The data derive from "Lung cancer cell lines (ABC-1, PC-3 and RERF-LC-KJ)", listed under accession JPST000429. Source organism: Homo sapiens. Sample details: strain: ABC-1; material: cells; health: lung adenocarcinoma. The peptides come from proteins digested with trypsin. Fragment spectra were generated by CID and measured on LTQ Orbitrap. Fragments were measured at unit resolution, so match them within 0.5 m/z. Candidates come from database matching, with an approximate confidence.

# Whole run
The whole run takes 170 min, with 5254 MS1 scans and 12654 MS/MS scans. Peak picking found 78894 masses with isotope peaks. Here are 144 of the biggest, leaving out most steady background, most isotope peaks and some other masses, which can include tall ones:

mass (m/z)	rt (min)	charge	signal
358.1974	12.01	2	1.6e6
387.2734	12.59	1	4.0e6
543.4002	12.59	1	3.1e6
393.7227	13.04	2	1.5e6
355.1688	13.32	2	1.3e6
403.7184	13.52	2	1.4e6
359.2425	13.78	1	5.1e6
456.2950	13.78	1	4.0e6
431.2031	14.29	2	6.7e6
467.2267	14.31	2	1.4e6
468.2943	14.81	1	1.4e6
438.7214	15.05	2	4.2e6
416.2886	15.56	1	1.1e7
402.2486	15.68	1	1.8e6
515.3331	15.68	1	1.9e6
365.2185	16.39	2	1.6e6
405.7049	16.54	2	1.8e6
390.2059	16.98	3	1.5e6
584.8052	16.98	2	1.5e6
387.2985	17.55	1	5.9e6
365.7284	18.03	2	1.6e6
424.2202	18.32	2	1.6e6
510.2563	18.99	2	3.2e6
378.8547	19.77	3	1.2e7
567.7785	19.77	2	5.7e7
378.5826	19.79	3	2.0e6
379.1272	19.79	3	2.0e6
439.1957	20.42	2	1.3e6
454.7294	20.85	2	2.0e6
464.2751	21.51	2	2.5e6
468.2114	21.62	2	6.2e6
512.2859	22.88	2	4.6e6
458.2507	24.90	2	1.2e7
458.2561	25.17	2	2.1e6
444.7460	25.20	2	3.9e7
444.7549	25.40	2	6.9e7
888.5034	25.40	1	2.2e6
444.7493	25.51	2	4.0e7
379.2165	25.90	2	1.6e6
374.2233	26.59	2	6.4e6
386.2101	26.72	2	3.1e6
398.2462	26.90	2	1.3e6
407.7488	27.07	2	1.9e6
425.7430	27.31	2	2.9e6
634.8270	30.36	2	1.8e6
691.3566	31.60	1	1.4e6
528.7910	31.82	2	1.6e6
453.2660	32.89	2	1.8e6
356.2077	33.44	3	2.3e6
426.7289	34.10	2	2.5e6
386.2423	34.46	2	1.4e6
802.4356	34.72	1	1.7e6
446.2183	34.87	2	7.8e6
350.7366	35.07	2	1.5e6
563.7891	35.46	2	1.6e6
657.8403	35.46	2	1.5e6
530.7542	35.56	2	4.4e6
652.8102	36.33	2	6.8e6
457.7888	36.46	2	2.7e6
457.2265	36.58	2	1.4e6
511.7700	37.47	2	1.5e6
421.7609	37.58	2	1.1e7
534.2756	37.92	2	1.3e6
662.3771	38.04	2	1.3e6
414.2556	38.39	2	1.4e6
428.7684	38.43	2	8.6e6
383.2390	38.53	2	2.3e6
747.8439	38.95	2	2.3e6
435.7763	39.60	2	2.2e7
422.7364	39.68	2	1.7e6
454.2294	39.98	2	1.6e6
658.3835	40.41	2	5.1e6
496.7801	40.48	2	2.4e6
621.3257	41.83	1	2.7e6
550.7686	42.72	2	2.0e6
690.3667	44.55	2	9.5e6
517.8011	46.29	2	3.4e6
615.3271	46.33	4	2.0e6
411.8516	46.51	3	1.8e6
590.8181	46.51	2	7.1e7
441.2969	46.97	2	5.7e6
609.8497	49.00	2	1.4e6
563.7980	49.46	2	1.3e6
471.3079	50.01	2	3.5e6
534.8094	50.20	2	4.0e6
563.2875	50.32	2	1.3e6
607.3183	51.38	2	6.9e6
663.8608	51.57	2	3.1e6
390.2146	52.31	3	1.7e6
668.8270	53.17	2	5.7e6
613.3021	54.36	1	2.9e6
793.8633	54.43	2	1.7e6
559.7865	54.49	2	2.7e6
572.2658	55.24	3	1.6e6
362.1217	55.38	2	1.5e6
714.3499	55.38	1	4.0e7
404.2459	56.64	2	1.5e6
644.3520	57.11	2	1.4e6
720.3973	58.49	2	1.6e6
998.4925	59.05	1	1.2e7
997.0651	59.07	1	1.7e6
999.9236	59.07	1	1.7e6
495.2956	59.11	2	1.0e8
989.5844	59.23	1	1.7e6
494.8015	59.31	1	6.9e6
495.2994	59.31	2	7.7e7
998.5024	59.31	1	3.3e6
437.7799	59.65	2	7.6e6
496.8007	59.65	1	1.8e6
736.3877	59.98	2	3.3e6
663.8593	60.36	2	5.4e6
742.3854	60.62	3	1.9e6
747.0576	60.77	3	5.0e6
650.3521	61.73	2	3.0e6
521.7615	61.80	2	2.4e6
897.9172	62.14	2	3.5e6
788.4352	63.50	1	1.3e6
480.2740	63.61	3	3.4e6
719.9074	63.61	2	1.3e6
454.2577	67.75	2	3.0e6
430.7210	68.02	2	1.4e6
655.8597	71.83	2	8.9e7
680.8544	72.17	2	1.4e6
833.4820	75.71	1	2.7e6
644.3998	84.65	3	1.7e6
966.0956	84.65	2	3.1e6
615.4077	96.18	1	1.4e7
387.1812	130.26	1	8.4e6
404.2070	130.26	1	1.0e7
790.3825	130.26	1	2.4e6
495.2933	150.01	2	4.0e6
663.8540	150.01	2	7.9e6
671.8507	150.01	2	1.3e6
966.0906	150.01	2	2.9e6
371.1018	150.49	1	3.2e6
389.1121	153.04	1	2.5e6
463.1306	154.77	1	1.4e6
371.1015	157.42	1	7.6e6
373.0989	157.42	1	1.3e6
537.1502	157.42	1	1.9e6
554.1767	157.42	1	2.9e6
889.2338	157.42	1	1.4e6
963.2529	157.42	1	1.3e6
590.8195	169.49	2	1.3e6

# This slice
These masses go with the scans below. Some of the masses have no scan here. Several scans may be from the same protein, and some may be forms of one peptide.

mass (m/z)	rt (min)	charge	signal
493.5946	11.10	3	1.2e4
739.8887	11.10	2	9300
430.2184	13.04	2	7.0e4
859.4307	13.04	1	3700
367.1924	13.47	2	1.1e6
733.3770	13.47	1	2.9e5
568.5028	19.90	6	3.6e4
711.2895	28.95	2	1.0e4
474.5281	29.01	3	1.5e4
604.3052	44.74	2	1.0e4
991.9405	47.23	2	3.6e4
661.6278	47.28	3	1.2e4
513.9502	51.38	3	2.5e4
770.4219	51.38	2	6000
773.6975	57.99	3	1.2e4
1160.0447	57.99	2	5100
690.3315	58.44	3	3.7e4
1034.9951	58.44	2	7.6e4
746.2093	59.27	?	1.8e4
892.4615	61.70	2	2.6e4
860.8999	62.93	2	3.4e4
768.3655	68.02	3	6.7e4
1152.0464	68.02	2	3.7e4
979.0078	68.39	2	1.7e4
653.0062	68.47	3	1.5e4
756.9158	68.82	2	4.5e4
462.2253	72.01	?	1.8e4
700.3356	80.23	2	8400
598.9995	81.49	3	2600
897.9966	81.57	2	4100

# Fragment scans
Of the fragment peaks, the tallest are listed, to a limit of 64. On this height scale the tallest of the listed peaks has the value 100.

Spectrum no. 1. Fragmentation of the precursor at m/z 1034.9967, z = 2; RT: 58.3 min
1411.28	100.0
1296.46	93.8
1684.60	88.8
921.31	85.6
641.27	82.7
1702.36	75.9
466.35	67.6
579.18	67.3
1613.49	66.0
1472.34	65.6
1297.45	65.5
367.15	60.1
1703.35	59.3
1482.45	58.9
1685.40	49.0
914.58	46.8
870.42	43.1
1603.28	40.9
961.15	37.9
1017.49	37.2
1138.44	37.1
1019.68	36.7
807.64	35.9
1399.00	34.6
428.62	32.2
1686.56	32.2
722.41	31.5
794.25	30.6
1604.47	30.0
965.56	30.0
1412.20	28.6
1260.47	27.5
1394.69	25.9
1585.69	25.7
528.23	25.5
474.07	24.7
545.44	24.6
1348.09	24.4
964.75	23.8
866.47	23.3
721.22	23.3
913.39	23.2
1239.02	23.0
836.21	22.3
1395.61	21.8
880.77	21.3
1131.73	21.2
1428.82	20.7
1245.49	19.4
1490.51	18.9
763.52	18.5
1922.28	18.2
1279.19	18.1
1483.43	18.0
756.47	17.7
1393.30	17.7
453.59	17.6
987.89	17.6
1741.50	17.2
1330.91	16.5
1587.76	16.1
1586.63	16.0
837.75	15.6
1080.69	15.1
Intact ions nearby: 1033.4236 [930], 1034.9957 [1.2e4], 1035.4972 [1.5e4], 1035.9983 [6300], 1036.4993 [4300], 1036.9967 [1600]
Ranking:
1. IDNLMADGTC[+71.0371]QDAAIVGYK: highly likely, 90%
From: Profilin-1 (PFN1, P07737)
Peak labels:
m/z 1411.28: y13
m/z 1296.46: y12
m/z 1684.60: b16-H2O
m/z 921.31: y17²⁺
m/z 1702.36: b16
m/z 466.35: y4
m/z 579.18: y5
m/z 1613.49: y15
m/z 1472.34: b14-H2O
m/z 1297.45: y12 isotope
m/z 367.15: y3
m/z 1703.35: b16 isotope
m/z 1482.45: y14
m/z 1603.28: b15
m/z 1138.44: y10
m/z 807.64: y15²⁺
m/z 1604.47: b15 isotope
m/z 1412.20: y13 isotope
m/z 1585.69: b15-H2O
m/z 721.22: y7
m/z 913.39: b9-H2O
m/z 836.21: y8
m/z 1490.51: b14
m/z 1483.43: y14 isotope
m/z 1741.50: b17-H2O
m/z 1586.63: b15-H2O isotope

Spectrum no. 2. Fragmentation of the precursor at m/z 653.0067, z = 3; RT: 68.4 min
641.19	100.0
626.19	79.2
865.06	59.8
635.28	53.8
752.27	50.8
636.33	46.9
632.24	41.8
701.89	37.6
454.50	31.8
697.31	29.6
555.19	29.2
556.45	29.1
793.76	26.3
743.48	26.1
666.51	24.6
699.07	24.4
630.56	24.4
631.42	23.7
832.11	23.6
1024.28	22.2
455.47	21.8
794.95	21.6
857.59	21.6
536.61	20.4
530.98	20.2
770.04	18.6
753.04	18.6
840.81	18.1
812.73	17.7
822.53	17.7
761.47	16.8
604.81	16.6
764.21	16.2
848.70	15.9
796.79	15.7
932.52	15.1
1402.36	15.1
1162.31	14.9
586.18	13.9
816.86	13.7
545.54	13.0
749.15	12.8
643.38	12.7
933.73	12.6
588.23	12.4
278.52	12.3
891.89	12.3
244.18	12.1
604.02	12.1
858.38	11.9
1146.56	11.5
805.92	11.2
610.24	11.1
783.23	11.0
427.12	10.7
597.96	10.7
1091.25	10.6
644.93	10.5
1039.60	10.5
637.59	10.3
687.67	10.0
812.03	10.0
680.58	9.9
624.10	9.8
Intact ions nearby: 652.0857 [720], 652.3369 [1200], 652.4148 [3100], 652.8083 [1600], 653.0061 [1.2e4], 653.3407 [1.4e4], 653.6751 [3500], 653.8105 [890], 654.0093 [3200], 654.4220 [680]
Ranking:
1. GTDEC[+71.0371]AIESIAVAATPIPK: highly likely, 90%
From: Dipeptidyl peptidase 1 (CTSC, P53634)
Peak labels:
m/z 626.19: y6
m/z 752.27: b15²⁺
m/z 701.89: b14²⁺
m/z 454.50: y4
m/z 697.31: y7
m/z 555.19: y5
m/z 743.48: b15-H2O²⁺
m/z 666.51: b13²⁺
m/z 630.56: b12²⁺
m/z 857.59: b17²⁺
m/z 536.61: b10-H2O²⁺
m/z 1402.36: b14
m/z 545.54: b10²⁺
m/z 244.18: y2

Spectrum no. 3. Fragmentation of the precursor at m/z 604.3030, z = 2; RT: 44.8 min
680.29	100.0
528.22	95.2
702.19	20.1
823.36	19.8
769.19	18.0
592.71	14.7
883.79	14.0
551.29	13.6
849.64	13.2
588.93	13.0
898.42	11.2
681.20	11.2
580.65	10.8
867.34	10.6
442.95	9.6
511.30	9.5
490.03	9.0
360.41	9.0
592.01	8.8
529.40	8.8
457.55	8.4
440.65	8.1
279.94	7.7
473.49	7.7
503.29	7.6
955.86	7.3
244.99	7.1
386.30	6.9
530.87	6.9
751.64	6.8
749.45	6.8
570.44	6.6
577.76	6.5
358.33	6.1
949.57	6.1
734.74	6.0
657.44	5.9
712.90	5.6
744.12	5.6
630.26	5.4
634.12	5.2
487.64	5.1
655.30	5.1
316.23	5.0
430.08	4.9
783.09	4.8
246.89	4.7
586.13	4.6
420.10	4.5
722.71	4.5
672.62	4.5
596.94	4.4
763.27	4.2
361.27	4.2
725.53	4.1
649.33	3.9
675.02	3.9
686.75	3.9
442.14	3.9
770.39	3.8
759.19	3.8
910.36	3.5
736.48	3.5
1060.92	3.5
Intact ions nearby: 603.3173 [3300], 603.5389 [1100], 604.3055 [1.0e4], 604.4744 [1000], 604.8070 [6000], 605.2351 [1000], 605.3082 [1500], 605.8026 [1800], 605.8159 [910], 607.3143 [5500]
Ranking:
1. VSQAAAELQQY: highly likely, 95%
From: Guanine nucleotide-binding protein G(I)/G(S)/G(O) subunit gamma-10 (GNG10, P50151)
Peak labels:
m/z 680.29: y5
m/z 528.22: b6
m/z 551.29: y4
m/z 898.42: b9
m/z 681.20: y5 isotope
m/z 511.30: b6-NH3
m/z 529.40: b6 isotope
m/z 386.30: b4
m/z 420.10: y3-H2O
m/z 770.39: b8

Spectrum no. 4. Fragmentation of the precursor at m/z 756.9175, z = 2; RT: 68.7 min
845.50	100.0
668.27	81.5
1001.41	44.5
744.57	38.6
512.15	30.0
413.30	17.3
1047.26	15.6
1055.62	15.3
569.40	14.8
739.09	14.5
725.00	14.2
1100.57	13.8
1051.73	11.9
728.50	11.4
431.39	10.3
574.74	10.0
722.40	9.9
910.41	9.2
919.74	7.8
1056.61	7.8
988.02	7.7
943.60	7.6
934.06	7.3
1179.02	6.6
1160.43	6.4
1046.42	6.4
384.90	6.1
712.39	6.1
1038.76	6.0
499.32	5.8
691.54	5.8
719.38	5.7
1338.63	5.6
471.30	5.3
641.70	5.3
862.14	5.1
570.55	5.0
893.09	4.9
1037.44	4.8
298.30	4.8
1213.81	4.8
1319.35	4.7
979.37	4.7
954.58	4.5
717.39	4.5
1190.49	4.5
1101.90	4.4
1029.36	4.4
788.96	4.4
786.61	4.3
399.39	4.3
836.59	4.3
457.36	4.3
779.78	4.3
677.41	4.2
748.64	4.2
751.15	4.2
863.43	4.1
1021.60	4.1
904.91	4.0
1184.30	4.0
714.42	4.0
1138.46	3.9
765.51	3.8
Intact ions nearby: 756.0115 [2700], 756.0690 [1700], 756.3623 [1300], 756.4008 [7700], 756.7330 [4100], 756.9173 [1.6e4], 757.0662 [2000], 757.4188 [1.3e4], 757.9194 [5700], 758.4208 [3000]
Ranking:
1. DALLVGVPAGSNPFR: almost certain, 99%
From: Guanine nucleotide-binding protein G(I)/G(S)/G(O) subunit gamma-10 (GNG10, P50151)
Peak labels:
m/z 845.50: y8
m/z 668.27: b7
m/z 1001.41: y10
m/z 512.15: b5
m/z 413.30: b4
m/z 569.40: b6
m/z 1100.57: y11
m/z 1338.63: b14
m/z 570.55: b6 isotope
m/z 1213.81: y12
m/z 836.59: b9
m/z 677.41: y6
m/z 765.51: b8

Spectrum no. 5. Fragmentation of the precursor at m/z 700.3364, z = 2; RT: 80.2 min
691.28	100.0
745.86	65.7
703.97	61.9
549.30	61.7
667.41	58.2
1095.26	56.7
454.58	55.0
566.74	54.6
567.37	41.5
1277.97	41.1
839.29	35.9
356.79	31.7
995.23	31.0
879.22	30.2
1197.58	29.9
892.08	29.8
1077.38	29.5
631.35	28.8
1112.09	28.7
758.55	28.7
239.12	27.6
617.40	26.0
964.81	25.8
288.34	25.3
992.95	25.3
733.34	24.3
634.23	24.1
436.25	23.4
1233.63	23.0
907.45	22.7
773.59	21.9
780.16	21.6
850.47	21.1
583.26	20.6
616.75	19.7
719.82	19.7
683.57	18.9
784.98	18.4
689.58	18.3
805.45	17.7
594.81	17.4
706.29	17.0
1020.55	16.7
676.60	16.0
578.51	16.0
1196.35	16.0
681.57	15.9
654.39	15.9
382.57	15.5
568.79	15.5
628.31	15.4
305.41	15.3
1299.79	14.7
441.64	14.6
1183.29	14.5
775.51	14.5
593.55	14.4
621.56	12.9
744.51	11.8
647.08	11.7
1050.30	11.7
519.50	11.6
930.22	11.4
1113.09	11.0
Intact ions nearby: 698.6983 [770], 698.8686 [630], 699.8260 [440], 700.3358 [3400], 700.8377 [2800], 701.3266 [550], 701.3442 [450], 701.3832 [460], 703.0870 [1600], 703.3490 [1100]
Ranking:
1. MADSDFLALMTGK: almost certain, 99%
From: Sterol carrier protein 2 (SCP2, P22307)
Peak labels:
m/z 691.28: p-H2O²⁺
m/z 549.30: y5
m/z 667.41: b6
m/z 1095.26: b10
m/z 995.23: y9
m/z 1197.58: y11
m/z 1077.38: b10-H2O
m/z 733.34: y7
m/z 436.25: y4
m/z 780.16: b7
m/z 1196.35: b11
m/z 305.41: y3

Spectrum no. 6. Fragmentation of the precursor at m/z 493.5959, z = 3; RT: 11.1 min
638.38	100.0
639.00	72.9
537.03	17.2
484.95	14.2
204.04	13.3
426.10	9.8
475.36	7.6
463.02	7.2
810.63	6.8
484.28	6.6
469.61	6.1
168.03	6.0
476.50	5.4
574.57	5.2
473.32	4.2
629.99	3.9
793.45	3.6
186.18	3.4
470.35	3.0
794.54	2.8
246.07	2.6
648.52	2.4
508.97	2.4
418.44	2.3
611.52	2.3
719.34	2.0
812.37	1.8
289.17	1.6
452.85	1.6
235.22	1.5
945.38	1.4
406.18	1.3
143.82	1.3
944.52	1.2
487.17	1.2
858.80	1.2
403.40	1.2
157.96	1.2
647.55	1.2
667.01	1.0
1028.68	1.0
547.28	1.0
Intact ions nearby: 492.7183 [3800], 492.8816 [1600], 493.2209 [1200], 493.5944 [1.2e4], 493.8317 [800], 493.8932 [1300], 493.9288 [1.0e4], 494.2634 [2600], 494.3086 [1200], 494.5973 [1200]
Ranking:
1. SDKETRLATAMAGK: highly likely, 90%
From: Protein SDA1 homolog (SDAD1, Q9NVU7)
Peak labels:
m/z 638.38: b12²⁺
m/z 639.00: y12²⁺
m/z 537.03: b10²⁺
m/z 204.04: y2
m/z 426.10: b12³⁺

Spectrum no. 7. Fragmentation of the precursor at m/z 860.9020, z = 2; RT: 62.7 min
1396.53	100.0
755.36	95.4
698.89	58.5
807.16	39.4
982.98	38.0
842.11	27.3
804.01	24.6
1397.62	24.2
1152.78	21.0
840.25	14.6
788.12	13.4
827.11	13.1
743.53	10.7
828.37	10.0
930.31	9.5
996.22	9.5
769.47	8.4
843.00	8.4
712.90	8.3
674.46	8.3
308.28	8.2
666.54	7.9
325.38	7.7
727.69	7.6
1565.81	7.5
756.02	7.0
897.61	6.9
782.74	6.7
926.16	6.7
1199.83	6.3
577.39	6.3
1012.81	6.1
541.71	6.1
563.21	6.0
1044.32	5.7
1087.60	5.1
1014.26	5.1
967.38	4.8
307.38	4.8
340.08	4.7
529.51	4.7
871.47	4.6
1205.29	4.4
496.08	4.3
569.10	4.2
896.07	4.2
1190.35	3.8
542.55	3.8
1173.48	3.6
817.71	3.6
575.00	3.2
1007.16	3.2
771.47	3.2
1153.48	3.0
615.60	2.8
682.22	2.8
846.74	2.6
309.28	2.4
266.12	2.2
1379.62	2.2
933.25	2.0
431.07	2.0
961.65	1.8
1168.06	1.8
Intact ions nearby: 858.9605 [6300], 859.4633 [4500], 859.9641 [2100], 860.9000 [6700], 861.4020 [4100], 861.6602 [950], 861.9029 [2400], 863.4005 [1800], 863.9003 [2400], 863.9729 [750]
Ranking:
1. NPIPFPETFDGDTDR: almost certain, 99%
From: Retrotransposon Gag-like protein 8A (RTL8A, Q9BWD3) (or a close relative)
Peak labels:
m/z 1396.53: y12
m/z 755.36: y13²⁺
m/z 698.89: y12²⁺
m/z 804.01: y14²⁺
m/z 1397.62: y12 isotope
m/z 1152.78: y10
m/z 308.28: b3-NH3
m/z 666.54: b6
m/z 325.38: b3
m/z 563.21: y5
m/z 307.38: b3-H2O
m/z 1379.62: y12-NH3

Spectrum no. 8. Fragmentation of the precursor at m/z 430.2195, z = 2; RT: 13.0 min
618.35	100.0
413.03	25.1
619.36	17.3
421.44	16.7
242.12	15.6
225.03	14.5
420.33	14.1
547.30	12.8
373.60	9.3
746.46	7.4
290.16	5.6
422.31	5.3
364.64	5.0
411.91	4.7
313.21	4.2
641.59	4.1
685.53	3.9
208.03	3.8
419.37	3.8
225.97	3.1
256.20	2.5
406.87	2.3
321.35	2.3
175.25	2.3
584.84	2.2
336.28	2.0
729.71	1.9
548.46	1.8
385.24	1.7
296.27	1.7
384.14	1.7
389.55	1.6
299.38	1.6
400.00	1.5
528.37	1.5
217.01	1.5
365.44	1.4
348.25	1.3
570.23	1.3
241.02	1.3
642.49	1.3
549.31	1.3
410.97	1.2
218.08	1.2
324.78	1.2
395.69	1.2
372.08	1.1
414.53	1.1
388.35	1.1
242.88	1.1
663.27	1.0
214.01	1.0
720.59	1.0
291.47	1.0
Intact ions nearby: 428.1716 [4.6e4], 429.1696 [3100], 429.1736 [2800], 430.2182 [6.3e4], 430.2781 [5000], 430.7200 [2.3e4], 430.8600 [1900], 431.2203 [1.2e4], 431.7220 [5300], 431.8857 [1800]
Ranking:
1. IQAQEDR: almost certain, 99%
From: Isoform 3 of Coronin-7 (CORO7, P57737-3) (or a close relative)
Peak labels:
m/z 618.35: y5
m/z 619.36: y5 isotope
m/z 421.44: p-H2O²⁺
m/z 242.12: b2
m/z 225.03: b2-NH3
m/z 547.30: y4
m/z 373.60: y6²⁺
m/z 746.46: y6
m/z 290.16: y2
m/z 313.21: b3
m/z 685.53: b6
m/z 419.37: y3
m/z 175.25: y1
m/z 548.46: y4 isotope

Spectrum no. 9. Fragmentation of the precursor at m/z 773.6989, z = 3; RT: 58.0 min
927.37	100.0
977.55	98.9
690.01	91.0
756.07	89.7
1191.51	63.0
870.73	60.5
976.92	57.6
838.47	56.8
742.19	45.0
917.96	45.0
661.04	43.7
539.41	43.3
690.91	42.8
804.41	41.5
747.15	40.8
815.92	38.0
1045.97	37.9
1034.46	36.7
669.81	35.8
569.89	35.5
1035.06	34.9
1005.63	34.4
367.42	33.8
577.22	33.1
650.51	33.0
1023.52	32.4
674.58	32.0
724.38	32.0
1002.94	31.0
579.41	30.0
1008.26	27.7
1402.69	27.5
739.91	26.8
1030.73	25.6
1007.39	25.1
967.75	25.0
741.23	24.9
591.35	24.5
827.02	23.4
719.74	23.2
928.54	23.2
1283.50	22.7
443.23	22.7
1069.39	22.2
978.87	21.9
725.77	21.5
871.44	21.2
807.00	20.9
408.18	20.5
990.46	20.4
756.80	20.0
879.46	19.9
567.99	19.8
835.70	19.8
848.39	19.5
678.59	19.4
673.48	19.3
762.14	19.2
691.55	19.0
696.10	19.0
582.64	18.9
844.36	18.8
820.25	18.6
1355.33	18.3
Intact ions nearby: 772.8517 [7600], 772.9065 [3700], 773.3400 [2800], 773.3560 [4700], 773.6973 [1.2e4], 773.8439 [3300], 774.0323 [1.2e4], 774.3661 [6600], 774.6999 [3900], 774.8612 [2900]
Ranking:
1. AYIDNLM[+15.9949]ADGTC[+71.0371]QDAAIVGYK: highly likely, 90%
From: Profilin-1 (PFN1, P07737)
Peak labels:
m/z 927.37: b17²⁺
m/z 870.73: b16²⁺
m/z 976.92: b18²⁺
m/z 742.19: y14²⁺ or b13²⁺
m/z 569.89: y10²⁺
m/z 1005.63: b19²⁺
m/z 367.42: y3
m/z 577.22: b5
m/z 650.51: y6
m/z 1023.52: b9
m/z 579.41: y5
m/z 591.35: b11²⁺
m/z 835.70: b15²⁺
m/z 678.59: b12²⁺

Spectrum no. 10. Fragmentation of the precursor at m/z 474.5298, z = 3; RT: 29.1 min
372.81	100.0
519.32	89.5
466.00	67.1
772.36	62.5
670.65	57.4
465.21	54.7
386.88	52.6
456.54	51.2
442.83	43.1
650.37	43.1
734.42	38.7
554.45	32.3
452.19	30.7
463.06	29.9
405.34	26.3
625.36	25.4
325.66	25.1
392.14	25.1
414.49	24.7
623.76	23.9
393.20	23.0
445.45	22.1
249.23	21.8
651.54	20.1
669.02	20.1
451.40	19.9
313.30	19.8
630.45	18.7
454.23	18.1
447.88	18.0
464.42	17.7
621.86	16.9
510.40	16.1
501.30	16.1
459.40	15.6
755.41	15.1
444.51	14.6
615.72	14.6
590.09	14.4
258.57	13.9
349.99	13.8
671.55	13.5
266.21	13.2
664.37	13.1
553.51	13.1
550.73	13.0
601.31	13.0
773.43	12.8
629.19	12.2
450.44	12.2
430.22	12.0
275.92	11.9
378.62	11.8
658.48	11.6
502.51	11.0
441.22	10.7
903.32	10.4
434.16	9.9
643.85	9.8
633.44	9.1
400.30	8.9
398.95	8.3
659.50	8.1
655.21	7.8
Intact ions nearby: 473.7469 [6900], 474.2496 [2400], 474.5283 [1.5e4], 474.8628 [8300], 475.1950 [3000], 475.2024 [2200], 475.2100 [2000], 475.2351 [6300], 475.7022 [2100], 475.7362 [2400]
Ranking:
1. DEHQDFMDEQK: highly likely, 90%
From: Small ribosomal subunit protein mS33 (MRPS33, Q9Y291)
Peak labels:
m/z 519.32: y4
m/z 772.36: b6
m/z 386.88: b6²⁺
m/z 456.54: y7²⁺
m/z 650.37: y5
m/z 452.19: b7²⁺
m/z 625.36: b5
m/z 325.66: y5²⁺
m/z 651.54: y5 isotope
m/z 313.30: b5²⁺
m/z 773.43: b6 isotope
m/z 903.32: b7

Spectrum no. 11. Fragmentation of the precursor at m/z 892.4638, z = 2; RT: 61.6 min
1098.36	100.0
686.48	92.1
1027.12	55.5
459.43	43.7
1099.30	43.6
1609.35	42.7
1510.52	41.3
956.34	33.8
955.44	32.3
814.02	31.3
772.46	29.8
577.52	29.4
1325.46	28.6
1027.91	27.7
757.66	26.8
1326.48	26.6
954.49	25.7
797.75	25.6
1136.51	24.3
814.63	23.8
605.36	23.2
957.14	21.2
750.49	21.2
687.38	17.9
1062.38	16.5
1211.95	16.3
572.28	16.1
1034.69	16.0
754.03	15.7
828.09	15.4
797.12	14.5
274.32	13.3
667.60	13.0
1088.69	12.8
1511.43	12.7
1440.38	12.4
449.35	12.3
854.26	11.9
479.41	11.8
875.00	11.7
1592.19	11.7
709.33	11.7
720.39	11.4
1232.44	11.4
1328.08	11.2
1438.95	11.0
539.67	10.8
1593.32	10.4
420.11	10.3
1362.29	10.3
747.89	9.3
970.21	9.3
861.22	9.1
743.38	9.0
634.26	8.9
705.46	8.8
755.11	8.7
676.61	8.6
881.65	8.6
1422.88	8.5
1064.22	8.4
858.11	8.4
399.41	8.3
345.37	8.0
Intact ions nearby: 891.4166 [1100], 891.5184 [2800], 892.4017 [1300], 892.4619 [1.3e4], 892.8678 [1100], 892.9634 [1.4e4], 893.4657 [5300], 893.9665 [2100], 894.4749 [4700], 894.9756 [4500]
Ranking:
1. C[+71.0371]NAVINEDPNNKLIR: highly likely, 85%
From: Kinesin-like protein KIF1A (KIF1A, Q12756)
Peak labels:
m/z 1098.36: y9
m/z 686.48: b6
m/z 1027.12: b9
m/z 459.43: b4
m/z 1099.30: y9 isotope
m/z 1325.46: y11
m/z 757.66: y6
m/z 1326.48: y11 isotope
m/z 687.38: b6 isotope
m/z 572.28: b5
m/z 854.26: y7

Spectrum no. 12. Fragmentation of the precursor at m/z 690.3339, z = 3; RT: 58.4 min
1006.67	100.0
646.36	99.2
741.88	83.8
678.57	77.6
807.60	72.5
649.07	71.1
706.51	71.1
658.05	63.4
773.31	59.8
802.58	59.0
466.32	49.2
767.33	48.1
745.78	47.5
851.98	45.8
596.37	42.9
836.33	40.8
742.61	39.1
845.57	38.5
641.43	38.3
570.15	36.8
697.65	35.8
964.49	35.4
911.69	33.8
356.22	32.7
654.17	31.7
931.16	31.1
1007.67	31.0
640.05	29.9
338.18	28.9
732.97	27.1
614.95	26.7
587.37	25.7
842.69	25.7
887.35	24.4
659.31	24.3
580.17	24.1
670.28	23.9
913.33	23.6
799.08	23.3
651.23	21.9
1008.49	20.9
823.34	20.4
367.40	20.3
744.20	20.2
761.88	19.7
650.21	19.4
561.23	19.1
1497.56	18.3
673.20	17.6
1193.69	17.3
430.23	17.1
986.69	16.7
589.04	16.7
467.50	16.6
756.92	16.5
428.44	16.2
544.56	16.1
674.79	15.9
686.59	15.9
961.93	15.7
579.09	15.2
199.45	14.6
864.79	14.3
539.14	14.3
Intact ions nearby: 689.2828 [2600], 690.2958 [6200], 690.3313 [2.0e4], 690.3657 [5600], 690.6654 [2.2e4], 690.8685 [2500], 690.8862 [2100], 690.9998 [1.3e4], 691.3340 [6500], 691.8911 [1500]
Same neutral mass as scan 1, in a different charge state and at about the same time. Shared peaks include that scan's y3, y5, y8 and y15²⁺.
Ranking:
1. IDNLMADGTC[+71.0371]QDAAIVGYK: highly likely, 90%
From: Profilin-1 (PFN1, P07737)
Peak labels:
m/z 741.88: y14²⁺
m/z 807.60: y15²⁺
m/z 649.07: y12²⁺
m/z 706.51: y13²⁺
m/z 658.05: b6
m/z 773.31: b7
m/z 802.58: b15²⁺
m/z 466.32: y4 or b9²⁺
m/z 745.78: b14²⁺
m/z 851.98: b16²⁺
m/z 836.33: y8
m/z 570.15: y10²⁺ or b5-NH3
m/z 964.49: y9
m/z 732.97: y14-H2O²⁺
m/z 587.37: b5
m/z 913.33: b9-H2O
m/z 367.40: y3
m/z 674.79: b12²⁺
m/z 961.93: b18²⁺
m/z 579.09: y5

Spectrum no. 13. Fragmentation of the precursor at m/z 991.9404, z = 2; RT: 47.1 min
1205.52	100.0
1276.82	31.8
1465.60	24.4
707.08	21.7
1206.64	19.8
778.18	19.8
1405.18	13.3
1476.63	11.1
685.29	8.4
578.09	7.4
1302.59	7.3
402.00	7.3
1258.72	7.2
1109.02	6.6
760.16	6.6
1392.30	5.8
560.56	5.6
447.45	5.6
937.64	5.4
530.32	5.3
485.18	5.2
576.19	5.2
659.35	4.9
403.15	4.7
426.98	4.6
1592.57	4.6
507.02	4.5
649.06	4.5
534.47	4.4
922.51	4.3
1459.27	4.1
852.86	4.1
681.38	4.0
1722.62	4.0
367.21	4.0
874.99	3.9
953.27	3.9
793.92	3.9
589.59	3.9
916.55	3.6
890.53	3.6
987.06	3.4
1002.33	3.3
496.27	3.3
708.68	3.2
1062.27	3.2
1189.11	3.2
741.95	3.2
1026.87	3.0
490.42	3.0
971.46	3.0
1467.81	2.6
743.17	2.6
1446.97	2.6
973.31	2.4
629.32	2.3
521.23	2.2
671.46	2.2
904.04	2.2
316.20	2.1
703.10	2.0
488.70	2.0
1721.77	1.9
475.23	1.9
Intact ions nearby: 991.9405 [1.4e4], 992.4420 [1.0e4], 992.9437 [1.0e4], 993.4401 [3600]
Ranking:
1. MMEDAEAPGEQLYQQSR: almost certain, 99%
From: UPF0449 protein C19orf25 (C19orf25, Q9UFG5)
Peak labels:
m/z 1205.52: y10
m/z 1276.82: y11
m/z 1465.60: b13
m/z 707.08: b6
m/z 1206.64: y10 isotope
m/z 778.18: b7
m/z 1476.63: y13
m/z 578.09: b5
m/z 1302.59: b12
m/z 760.16: b7-H2O
m/z 507.02: b4
m/z 922.51: y7
m/z 681.38: y5
m/z 1721.77: b15

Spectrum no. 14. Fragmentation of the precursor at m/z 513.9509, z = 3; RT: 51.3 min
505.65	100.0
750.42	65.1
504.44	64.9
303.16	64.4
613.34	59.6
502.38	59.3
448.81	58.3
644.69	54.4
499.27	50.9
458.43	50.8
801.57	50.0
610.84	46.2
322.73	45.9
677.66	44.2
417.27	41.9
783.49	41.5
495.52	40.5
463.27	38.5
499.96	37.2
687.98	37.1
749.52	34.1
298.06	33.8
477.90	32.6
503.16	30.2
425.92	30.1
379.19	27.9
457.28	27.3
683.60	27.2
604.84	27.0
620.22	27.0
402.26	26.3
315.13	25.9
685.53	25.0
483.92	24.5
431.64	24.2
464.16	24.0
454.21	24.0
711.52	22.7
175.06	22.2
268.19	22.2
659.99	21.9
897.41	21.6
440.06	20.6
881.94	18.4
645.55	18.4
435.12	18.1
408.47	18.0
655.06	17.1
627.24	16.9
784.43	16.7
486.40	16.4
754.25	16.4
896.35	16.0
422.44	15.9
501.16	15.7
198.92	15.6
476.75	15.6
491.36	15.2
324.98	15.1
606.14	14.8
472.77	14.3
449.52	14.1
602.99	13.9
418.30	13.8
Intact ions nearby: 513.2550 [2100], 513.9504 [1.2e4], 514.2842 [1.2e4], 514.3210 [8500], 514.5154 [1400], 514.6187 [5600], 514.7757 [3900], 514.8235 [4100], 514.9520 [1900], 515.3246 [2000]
Ranking:
1. WKPIEELQNVQR: almost certain, 99%
From: Normal mucosa of esophagus-specific gene 1 protein (NMES1, Q9C002)
Peak labels:
m/z 303.16: y2
m/z 613.34: y10²⁺
m/z 448.81: b7²⁺
m/z 677.66: y11²⁺
m/z 783.49: b6
m/z 379.19: y6²⁺
m/z 683.60: b11²⁺
m/z 402.26: y3
m/z 315.13: b2
m/z 175.06: y1
m/z 784.43: b6 isotope

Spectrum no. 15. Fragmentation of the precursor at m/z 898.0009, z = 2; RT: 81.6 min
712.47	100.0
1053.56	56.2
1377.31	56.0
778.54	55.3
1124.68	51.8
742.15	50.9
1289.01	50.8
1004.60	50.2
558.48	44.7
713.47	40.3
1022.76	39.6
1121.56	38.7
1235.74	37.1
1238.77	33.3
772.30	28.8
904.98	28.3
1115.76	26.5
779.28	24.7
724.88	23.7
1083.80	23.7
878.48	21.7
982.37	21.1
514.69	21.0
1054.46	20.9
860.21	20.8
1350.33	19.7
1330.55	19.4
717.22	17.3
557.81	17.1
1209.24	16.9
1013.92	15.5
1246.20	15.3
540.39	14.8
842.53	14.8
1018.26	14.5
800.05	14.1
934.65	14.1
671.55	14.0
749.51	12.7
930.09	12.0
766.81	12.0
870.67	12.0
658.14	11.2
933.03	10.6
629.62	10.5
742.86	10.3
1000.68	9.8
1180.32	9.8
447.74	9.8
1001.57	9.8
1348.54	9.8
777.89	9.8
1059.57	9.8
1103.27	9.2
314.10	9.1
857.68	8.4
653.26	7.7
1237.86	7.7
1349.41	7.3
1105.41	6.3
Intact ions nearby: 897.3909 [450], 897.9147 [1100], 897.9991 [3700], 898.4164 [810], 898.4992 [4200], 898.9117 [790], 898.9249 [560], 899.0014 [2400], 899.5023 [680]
Ranking:
1. PVFTILAPEDPPVPFR: highly likely, 90%
From: UPF0449 protein C19orf25 (C19orf25, Q9UFG5)
Peak labels:
m/z 712.47: y6
m/z 1053.56: y9
m/z 1124.68: y10
m/z 558.48: b5
m/z 713.47: y6 isotope
m/z 1083.80: b10
m/z 1054.46: y9 isotope
m/z 540.39: b5-H2O
m/z 800.05: y14²⁺
m/z 671.55: b6
m/z 653.26: b6-H2O
m/z 1237.86: y11

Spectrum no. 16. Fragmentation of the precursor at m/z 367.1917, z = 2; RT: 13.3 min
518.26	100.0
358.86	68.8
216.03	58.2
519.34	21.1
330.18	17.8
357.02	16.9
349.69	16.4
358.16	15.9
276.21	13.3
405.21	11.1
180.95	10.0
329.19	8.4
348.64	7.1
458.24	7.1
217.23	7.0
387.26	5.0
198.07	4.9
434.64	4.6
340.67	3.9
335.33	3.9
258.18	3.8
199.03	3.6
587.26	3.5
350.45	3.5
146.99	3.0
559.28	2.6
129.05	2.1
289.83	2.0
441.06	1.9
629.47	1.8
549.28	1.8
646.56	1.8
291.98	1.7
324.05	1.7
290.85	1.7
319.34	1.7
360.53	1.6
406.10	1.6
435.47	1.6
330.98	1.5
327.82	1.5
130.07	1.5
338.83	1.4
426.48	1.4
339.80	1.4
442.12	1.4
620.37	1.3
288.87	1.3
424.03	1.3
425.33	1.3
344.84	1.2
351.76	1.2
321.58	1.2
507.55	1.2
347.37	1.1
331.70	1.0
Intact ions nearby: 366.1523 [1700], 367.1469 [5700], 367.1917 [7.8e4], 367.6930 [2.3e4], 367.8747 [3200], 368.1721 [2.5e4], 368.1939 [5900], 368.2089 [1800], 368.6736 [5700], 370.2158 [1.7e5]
Ranking:
1. GSALEEK: almost certain, 98%
From: Tumor necrosis factor ligand superfamily member 13B (TNFSF13B, Q9Y275)
Peak labels:
m/z 518.26: y4
m/z 216.03: b3
m/z 519.34: y4 isotope
m/z 276.21: y2
m/z 405.21: y3
m/z 329.19: b4
m/z 458.24: b5
m/z 387.26: y3-H2O
m/z 198.07: b3-H2O
m/z 258.18: y2-H2O
m/z 587.26: b6
m/z 146.99: y1
m/z 559.28: a6
m/z 129.05: y1-H2O
m/z 406.10: y3 isotope

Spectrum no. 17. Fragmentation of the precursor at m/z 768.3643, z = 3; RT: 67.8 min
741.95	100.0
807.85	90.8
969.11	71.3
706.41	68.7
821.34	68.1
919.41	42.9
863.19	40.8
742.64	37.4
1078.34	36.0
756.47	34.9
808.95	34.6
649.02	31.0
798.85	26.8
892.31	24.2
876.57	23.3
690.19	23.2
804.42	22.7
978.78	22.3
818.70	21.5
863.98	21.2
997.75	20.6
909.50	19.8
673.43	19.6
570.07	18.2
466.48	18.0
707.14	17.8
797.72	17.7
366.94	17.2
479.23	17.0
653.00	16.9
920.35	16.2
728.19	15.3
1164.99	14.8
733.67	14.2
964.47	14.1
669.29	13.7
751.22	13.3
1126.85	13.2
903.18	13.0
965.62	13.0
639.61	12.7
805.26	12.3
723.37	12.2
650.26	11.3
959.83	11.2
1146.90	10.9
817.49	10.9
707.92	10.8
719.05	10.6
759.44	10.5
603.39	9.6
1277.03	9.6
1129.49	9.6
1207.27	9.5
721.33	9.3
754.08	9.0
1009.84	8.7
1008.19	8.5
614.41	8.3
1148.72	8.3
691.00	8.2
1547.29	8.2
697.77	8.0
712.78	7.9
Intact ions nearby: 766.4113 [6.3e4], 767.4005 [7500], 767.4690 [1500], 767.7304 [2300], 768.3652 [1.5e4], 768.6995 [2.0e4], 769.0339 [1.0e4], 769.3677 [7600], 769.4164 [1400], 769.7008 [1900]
Compared with scan 9, the neutral mass is about 16.00 Da lighter. Shared peaks include that scan's y3 and y10²⁺. Moved by the same mass, divided by the ion's charge: scan 9's b16²⁺ to 863.19, b17²⁺ to 919.41, b18²⁺ to 969.11, b19²⁺ to 997.75.
Ranking:
1. AYIDNLMADGTC[+71.0371]QDAAIVGYK: highly likely, 90%
From: Profilin-1 (PFN1, P07737)
Peak labels:
m/z 741.95: y14²⁺
m/z 807.85: y15²⁺
m/z 969.11: b18²⁺
m/z 706.41: y13²⁺
m/z 821.34: b7
m/z 919.41: b17²⁺
m/z 863.19: b16²⁺
m/z 649.02: y12²⁺
m/z 892.31: b8
m/z 690.19: b6
m/z 978.78: y18²⁺
m/z 997.75: b19²⁺
m/z 570.07: y10²⁺
m/z 366.94: y3
m/z 964.47: y9
m/z 959.83: b18-H2O²⁺
m/z 721.33: y7
m/z 691.00: b6 isotope

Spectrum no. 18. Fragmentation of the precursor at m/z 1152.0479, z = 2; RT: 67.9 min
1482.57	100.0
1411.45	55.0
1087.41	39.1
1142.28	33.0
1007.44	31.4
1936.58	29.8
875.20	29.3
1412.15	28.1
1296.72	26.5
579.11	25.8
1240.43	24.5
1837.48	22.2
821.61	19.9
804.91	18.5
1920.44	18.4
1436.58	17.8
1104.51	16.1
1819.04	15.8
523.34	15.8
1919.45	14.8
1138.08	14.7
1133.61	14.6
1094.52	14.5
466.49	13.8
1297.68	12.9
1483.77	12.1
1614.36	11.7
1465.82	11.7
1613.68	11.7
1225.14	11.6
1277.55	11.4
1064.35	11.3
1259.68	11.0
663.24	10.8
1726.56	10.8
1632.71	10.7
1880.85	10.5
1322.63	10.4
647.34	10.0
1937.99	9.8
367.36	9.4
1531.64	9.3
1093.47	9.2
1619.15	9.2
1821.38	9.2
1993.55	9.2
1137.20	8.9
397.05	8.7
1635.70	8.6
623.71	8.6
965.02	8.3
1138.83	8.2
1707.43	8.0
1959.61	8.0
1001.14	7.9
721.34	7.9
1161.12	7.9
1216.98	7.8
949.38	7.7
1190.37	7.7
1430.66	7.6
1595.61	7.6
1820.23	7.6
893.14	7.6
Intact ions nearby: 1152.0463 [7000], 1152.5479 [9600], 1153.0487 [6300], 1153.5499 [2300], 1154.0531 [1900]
Against scan 1, the neutral mass is about 234.10 Da heavier. Shared peaks include scan 1's y5, y7, y12, y13, y14 and y15. Shifted by that mass: scan 1's b15 to 1837.48 (b17 here), b16 to 1936.58 (b18 here).
Ranking:
1. AYIDNLMADGTC[+71.0371]QDAAIVGYK: highly likely, 90%
From: Profilin-1 (PFN1, P07737)
Peak labels:
m/z 1482.57: y14
m/z 1411.45: y13
m/z 1007.44: b9
m/z 1936.58: b18
m/z 875.20: b8-NH3
m/z 1296.72: y12
m/z 579.11: y5
m/z 1837.48: b17
m/z 1297.68: y12 isotope
m/z 1613.68: y15
m/z 1064.35: b10
m/z 1726.56: y16
m/z 1993.55: b19
m/z 1635.70: b15-H2O
m/z 721.34: y7
m/z 1595.61: y15-H2O

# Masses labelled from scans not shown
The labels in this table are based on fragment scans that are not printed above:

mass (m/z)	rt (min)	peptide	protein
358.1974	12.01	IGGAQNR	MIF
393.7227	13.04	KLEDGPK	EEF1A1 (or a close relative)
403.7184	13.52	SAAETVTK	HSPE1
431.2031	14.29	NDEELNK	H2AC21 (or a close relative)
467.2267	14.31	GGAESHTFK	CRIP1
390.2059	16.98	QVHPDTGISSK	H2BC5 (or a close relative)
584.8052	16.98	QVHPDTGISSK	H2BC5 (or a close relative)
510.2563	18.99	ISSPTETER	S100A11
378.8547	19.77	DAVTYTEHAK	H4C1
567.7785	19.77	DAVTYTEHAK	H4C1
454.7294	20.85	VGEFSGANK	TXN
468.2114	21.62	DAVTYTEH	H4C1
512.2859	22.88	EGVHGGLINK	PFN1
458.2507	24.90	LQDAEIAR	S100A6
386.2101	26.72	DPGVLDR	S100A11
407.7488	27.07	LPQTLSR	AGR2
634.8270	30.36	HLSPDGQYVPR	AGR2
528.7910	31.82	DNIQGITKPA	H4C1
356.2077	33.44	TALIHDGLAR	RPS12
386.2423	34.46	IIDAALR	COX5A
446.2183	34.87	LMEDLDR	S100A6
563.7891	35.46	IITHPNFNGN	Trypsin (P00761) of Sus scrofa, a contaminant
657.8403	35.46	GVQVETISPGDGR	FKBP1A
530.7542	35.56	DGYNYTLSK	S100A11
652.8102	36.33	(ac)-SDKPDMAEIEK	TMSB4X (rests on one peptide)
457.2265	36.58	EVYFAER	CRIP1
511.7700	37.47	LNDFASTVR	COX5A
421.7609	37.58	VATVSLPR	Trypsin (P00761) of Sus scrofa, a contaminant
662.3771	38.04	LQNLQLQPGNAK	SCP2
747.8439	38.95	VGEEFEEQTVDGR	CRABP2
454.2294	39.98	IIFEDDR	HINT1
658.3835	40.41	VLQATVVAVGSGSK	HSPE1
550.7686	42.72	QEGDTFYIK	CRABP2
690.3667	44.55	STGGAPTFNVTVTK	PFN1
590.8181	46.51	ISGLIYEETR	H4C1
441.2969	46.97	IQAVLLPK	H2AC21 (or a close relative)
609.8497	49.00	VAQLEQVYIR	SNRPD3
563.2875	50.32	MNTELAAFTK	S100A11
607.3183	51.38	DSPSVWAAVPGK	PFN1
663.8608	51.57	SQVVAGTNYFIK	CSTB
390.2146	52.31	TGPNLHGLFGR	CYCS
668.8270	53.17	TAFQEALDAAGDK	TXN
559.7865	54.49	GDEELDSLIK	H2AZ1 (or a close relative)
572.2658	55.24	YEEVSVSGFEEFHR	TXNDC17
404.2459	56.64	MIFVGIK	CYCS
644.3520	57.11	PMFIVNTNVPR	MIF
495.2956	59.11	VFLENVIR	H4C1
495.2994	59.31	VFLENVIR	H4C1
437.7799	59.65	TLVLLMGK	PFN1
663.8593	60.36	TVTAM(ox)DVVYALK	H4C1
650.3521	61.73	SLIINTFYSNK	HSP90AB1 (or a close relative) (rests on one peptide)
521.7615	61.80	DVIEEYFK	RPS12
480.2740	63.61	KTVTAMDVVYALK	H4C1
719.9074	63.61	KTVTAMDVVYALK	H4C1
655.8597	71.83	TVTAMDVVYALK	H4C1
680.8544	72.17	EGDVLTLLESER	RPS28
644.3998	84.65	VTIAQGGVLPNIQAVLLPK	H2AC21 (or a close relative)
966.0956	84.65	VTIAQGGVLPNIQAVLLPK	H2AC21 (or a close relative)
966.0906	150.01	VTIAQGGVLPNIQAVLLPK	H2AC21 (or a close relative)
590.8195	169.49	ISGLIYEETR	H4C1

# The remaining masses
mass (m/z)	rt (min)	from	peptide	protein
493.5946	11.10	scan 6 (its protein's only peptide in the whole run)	SDKETRLATAMAGK	SDAD1 (rests on one peptide)
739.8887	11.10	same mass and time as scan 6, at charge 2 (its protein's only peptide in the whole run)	SDKETRLATAMAGK	SDAD1 (rests on one peptide)
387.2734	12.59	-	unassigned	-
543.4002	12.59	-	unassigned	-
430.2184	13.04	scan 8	IQAQEDR	CORO7 (or a close relative)
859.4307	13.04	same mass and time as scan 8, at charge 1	IQAQEDR	CORO7 (or a close relative)
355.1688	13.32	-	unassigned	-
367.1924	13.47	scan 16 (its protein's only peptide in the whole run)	GSALEEK	TNFSF13B (rests on one peptide)
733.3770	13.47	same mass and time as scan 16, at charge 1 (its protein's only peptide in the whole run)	GSALEEK	TNFSF13B (rests on one peptide)
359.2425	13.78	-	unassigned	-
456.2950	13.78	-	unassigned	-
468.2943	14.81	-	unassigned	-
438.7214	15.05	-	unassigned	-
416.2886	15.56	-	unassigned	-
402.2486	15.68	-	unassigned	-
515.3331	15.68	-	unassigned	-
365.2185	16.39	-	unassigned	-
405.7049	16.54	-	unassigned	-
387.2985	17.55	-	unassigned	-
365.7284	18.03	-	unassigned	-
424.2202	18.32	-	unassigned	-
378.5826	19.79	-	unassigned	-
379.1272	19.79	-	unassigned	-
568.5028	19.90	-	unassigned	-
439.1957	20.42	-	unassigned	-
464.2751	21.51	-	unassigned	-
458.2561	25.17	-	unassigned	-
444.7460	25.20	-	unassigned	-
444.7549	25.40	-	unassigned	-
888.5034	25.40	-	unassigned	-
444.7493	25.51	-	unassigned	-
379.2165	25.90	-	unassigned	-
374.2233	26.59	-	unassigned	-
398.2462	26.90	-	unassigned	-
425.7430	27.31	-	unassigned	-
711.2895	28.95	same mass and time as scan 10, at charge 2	DEHQDFMDEQK	MRPS33
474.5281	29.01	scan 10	DEHQDFMDEQK	MRPS33
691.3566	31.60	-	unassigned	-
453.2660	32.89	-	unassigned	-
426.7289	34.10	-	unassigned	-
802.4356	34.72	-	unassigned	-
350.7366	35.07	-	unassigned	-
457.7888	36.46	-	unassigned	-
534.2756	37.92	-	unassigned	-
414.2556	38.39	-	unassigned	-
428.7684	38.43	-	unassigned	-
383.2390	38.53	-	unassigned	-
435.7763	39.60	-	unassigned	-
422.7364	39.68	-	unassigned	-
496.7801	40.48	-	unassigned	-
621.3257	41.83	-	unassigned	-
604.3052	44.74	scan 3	VSQAAAELQQY	GNG10
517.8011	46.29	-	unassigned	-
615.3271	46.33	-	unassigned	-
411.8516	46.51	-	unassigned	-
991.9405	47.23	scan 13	MMEDAEAPGEQLYQQSR	C19orf25
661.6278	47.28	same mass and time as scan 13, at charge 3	MMEDAEAPGEQLYQQSR	C19orf25
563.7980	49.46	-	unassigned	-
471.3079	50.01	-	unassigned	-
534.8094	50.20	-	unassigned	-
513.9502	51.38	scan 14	WKPIEELQNVQR	NMES1
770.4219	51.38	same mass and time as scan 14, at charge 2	WKPIEELQNVQR	NMES1
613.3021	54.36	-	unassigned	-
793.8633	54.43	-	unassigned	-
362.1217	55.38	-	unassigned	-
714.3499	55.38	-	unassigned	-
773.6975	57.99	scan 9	AYIDNLM[+15.9949]ADGTC[+71.0371]QDAAIVGYK	PFN1
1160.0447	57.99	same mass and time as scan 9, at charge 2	AYIDNLM[+15.9949]ADGTC[+71.0371]QDAAIVGYK	PFN1
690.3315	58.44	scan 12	IDNLMADGTC[+71.0371]QDAAIVGYK	PFN1
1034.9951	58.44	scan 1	IDNLMADGTC[+71.0371]QDAAIVGYK	PFN1
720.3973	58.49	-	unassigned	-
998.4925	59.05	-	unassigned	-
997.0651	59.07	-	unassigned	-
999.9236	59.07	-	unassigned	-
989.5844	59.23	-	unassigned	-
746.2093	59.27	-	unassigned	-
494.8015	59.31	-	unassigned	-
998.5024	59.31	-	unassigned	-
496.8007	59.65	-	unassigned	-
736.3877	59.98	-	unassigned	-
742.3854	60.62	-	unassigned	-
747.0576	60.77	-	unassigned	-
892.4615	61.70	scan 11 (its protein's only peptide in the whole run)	C[+71.0371]NAVINEDPNNKLIR	KIF1A (rests on one peptide)
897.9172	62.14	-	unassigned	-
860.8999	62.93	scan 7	NPIPFPETFDGDTDR	RTL8A (or a close relative)
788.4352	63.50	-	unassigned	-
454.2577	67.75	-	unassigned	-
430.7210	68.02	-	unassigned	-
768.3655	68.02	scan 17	AYIDNLMADGTC[+71.0371]QDAAIVGYK	PFN1
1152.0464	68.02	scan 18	AYIDNLMADGTC[+71.0371]QDAAIVGYK	PFN1
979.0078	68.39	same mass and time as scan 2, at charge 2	GTDEC[+71.0371]AIESIAVAATPIPK	CTSC
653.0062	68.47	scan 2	GTDEC[+71.0371]AIESIAVAATPIPK	CTSC
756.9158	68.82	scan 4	DALLVGVPAGSNPFR	GNG10
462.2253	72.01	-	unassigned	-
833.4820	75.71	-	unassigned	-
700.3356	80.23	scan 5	MADSDFLALMTGK	SCP2
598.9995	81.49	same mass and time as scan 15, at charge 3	PVFTILAPEDPPVPFR	C19orf25
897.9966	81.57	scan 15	PVFTILAPEDPPVPFR	C19orf25
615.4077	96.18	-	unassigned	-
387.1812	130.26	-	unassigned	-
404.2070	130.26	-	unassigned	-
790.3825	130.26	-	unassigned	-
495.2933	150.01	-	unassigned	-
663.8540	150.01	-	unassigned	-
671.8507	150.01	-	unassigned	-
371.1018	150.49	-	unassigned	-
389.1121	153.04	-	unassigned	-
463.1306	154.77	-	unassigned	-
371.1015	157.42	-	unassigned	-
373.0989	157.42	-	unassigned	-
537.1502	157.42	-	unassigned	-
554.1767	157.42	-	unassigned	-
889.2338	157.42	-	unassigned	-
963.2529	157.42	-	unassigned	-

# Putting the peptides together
- Scans 1, 9, 12, 17 and 18: 2 peptides of Profilin-1 (PFN1, P07737). These scans cover residues 6-26 of its 140 residues.
- Scans 3 and 4: 2 peptides of Guanine nucleotide-binding protein G(I)/G(S)/G(O) subunit gamma-10 (GNG10, P50151). These scans cover residues 28-38 and 46-60 of its 68 residues.
- Scans 13 and 15: 2 peptides of UPF0449 protein C19orf25 (C19orf25, Q9UFG5). These scans cover residues 35-67 of its 118 residues.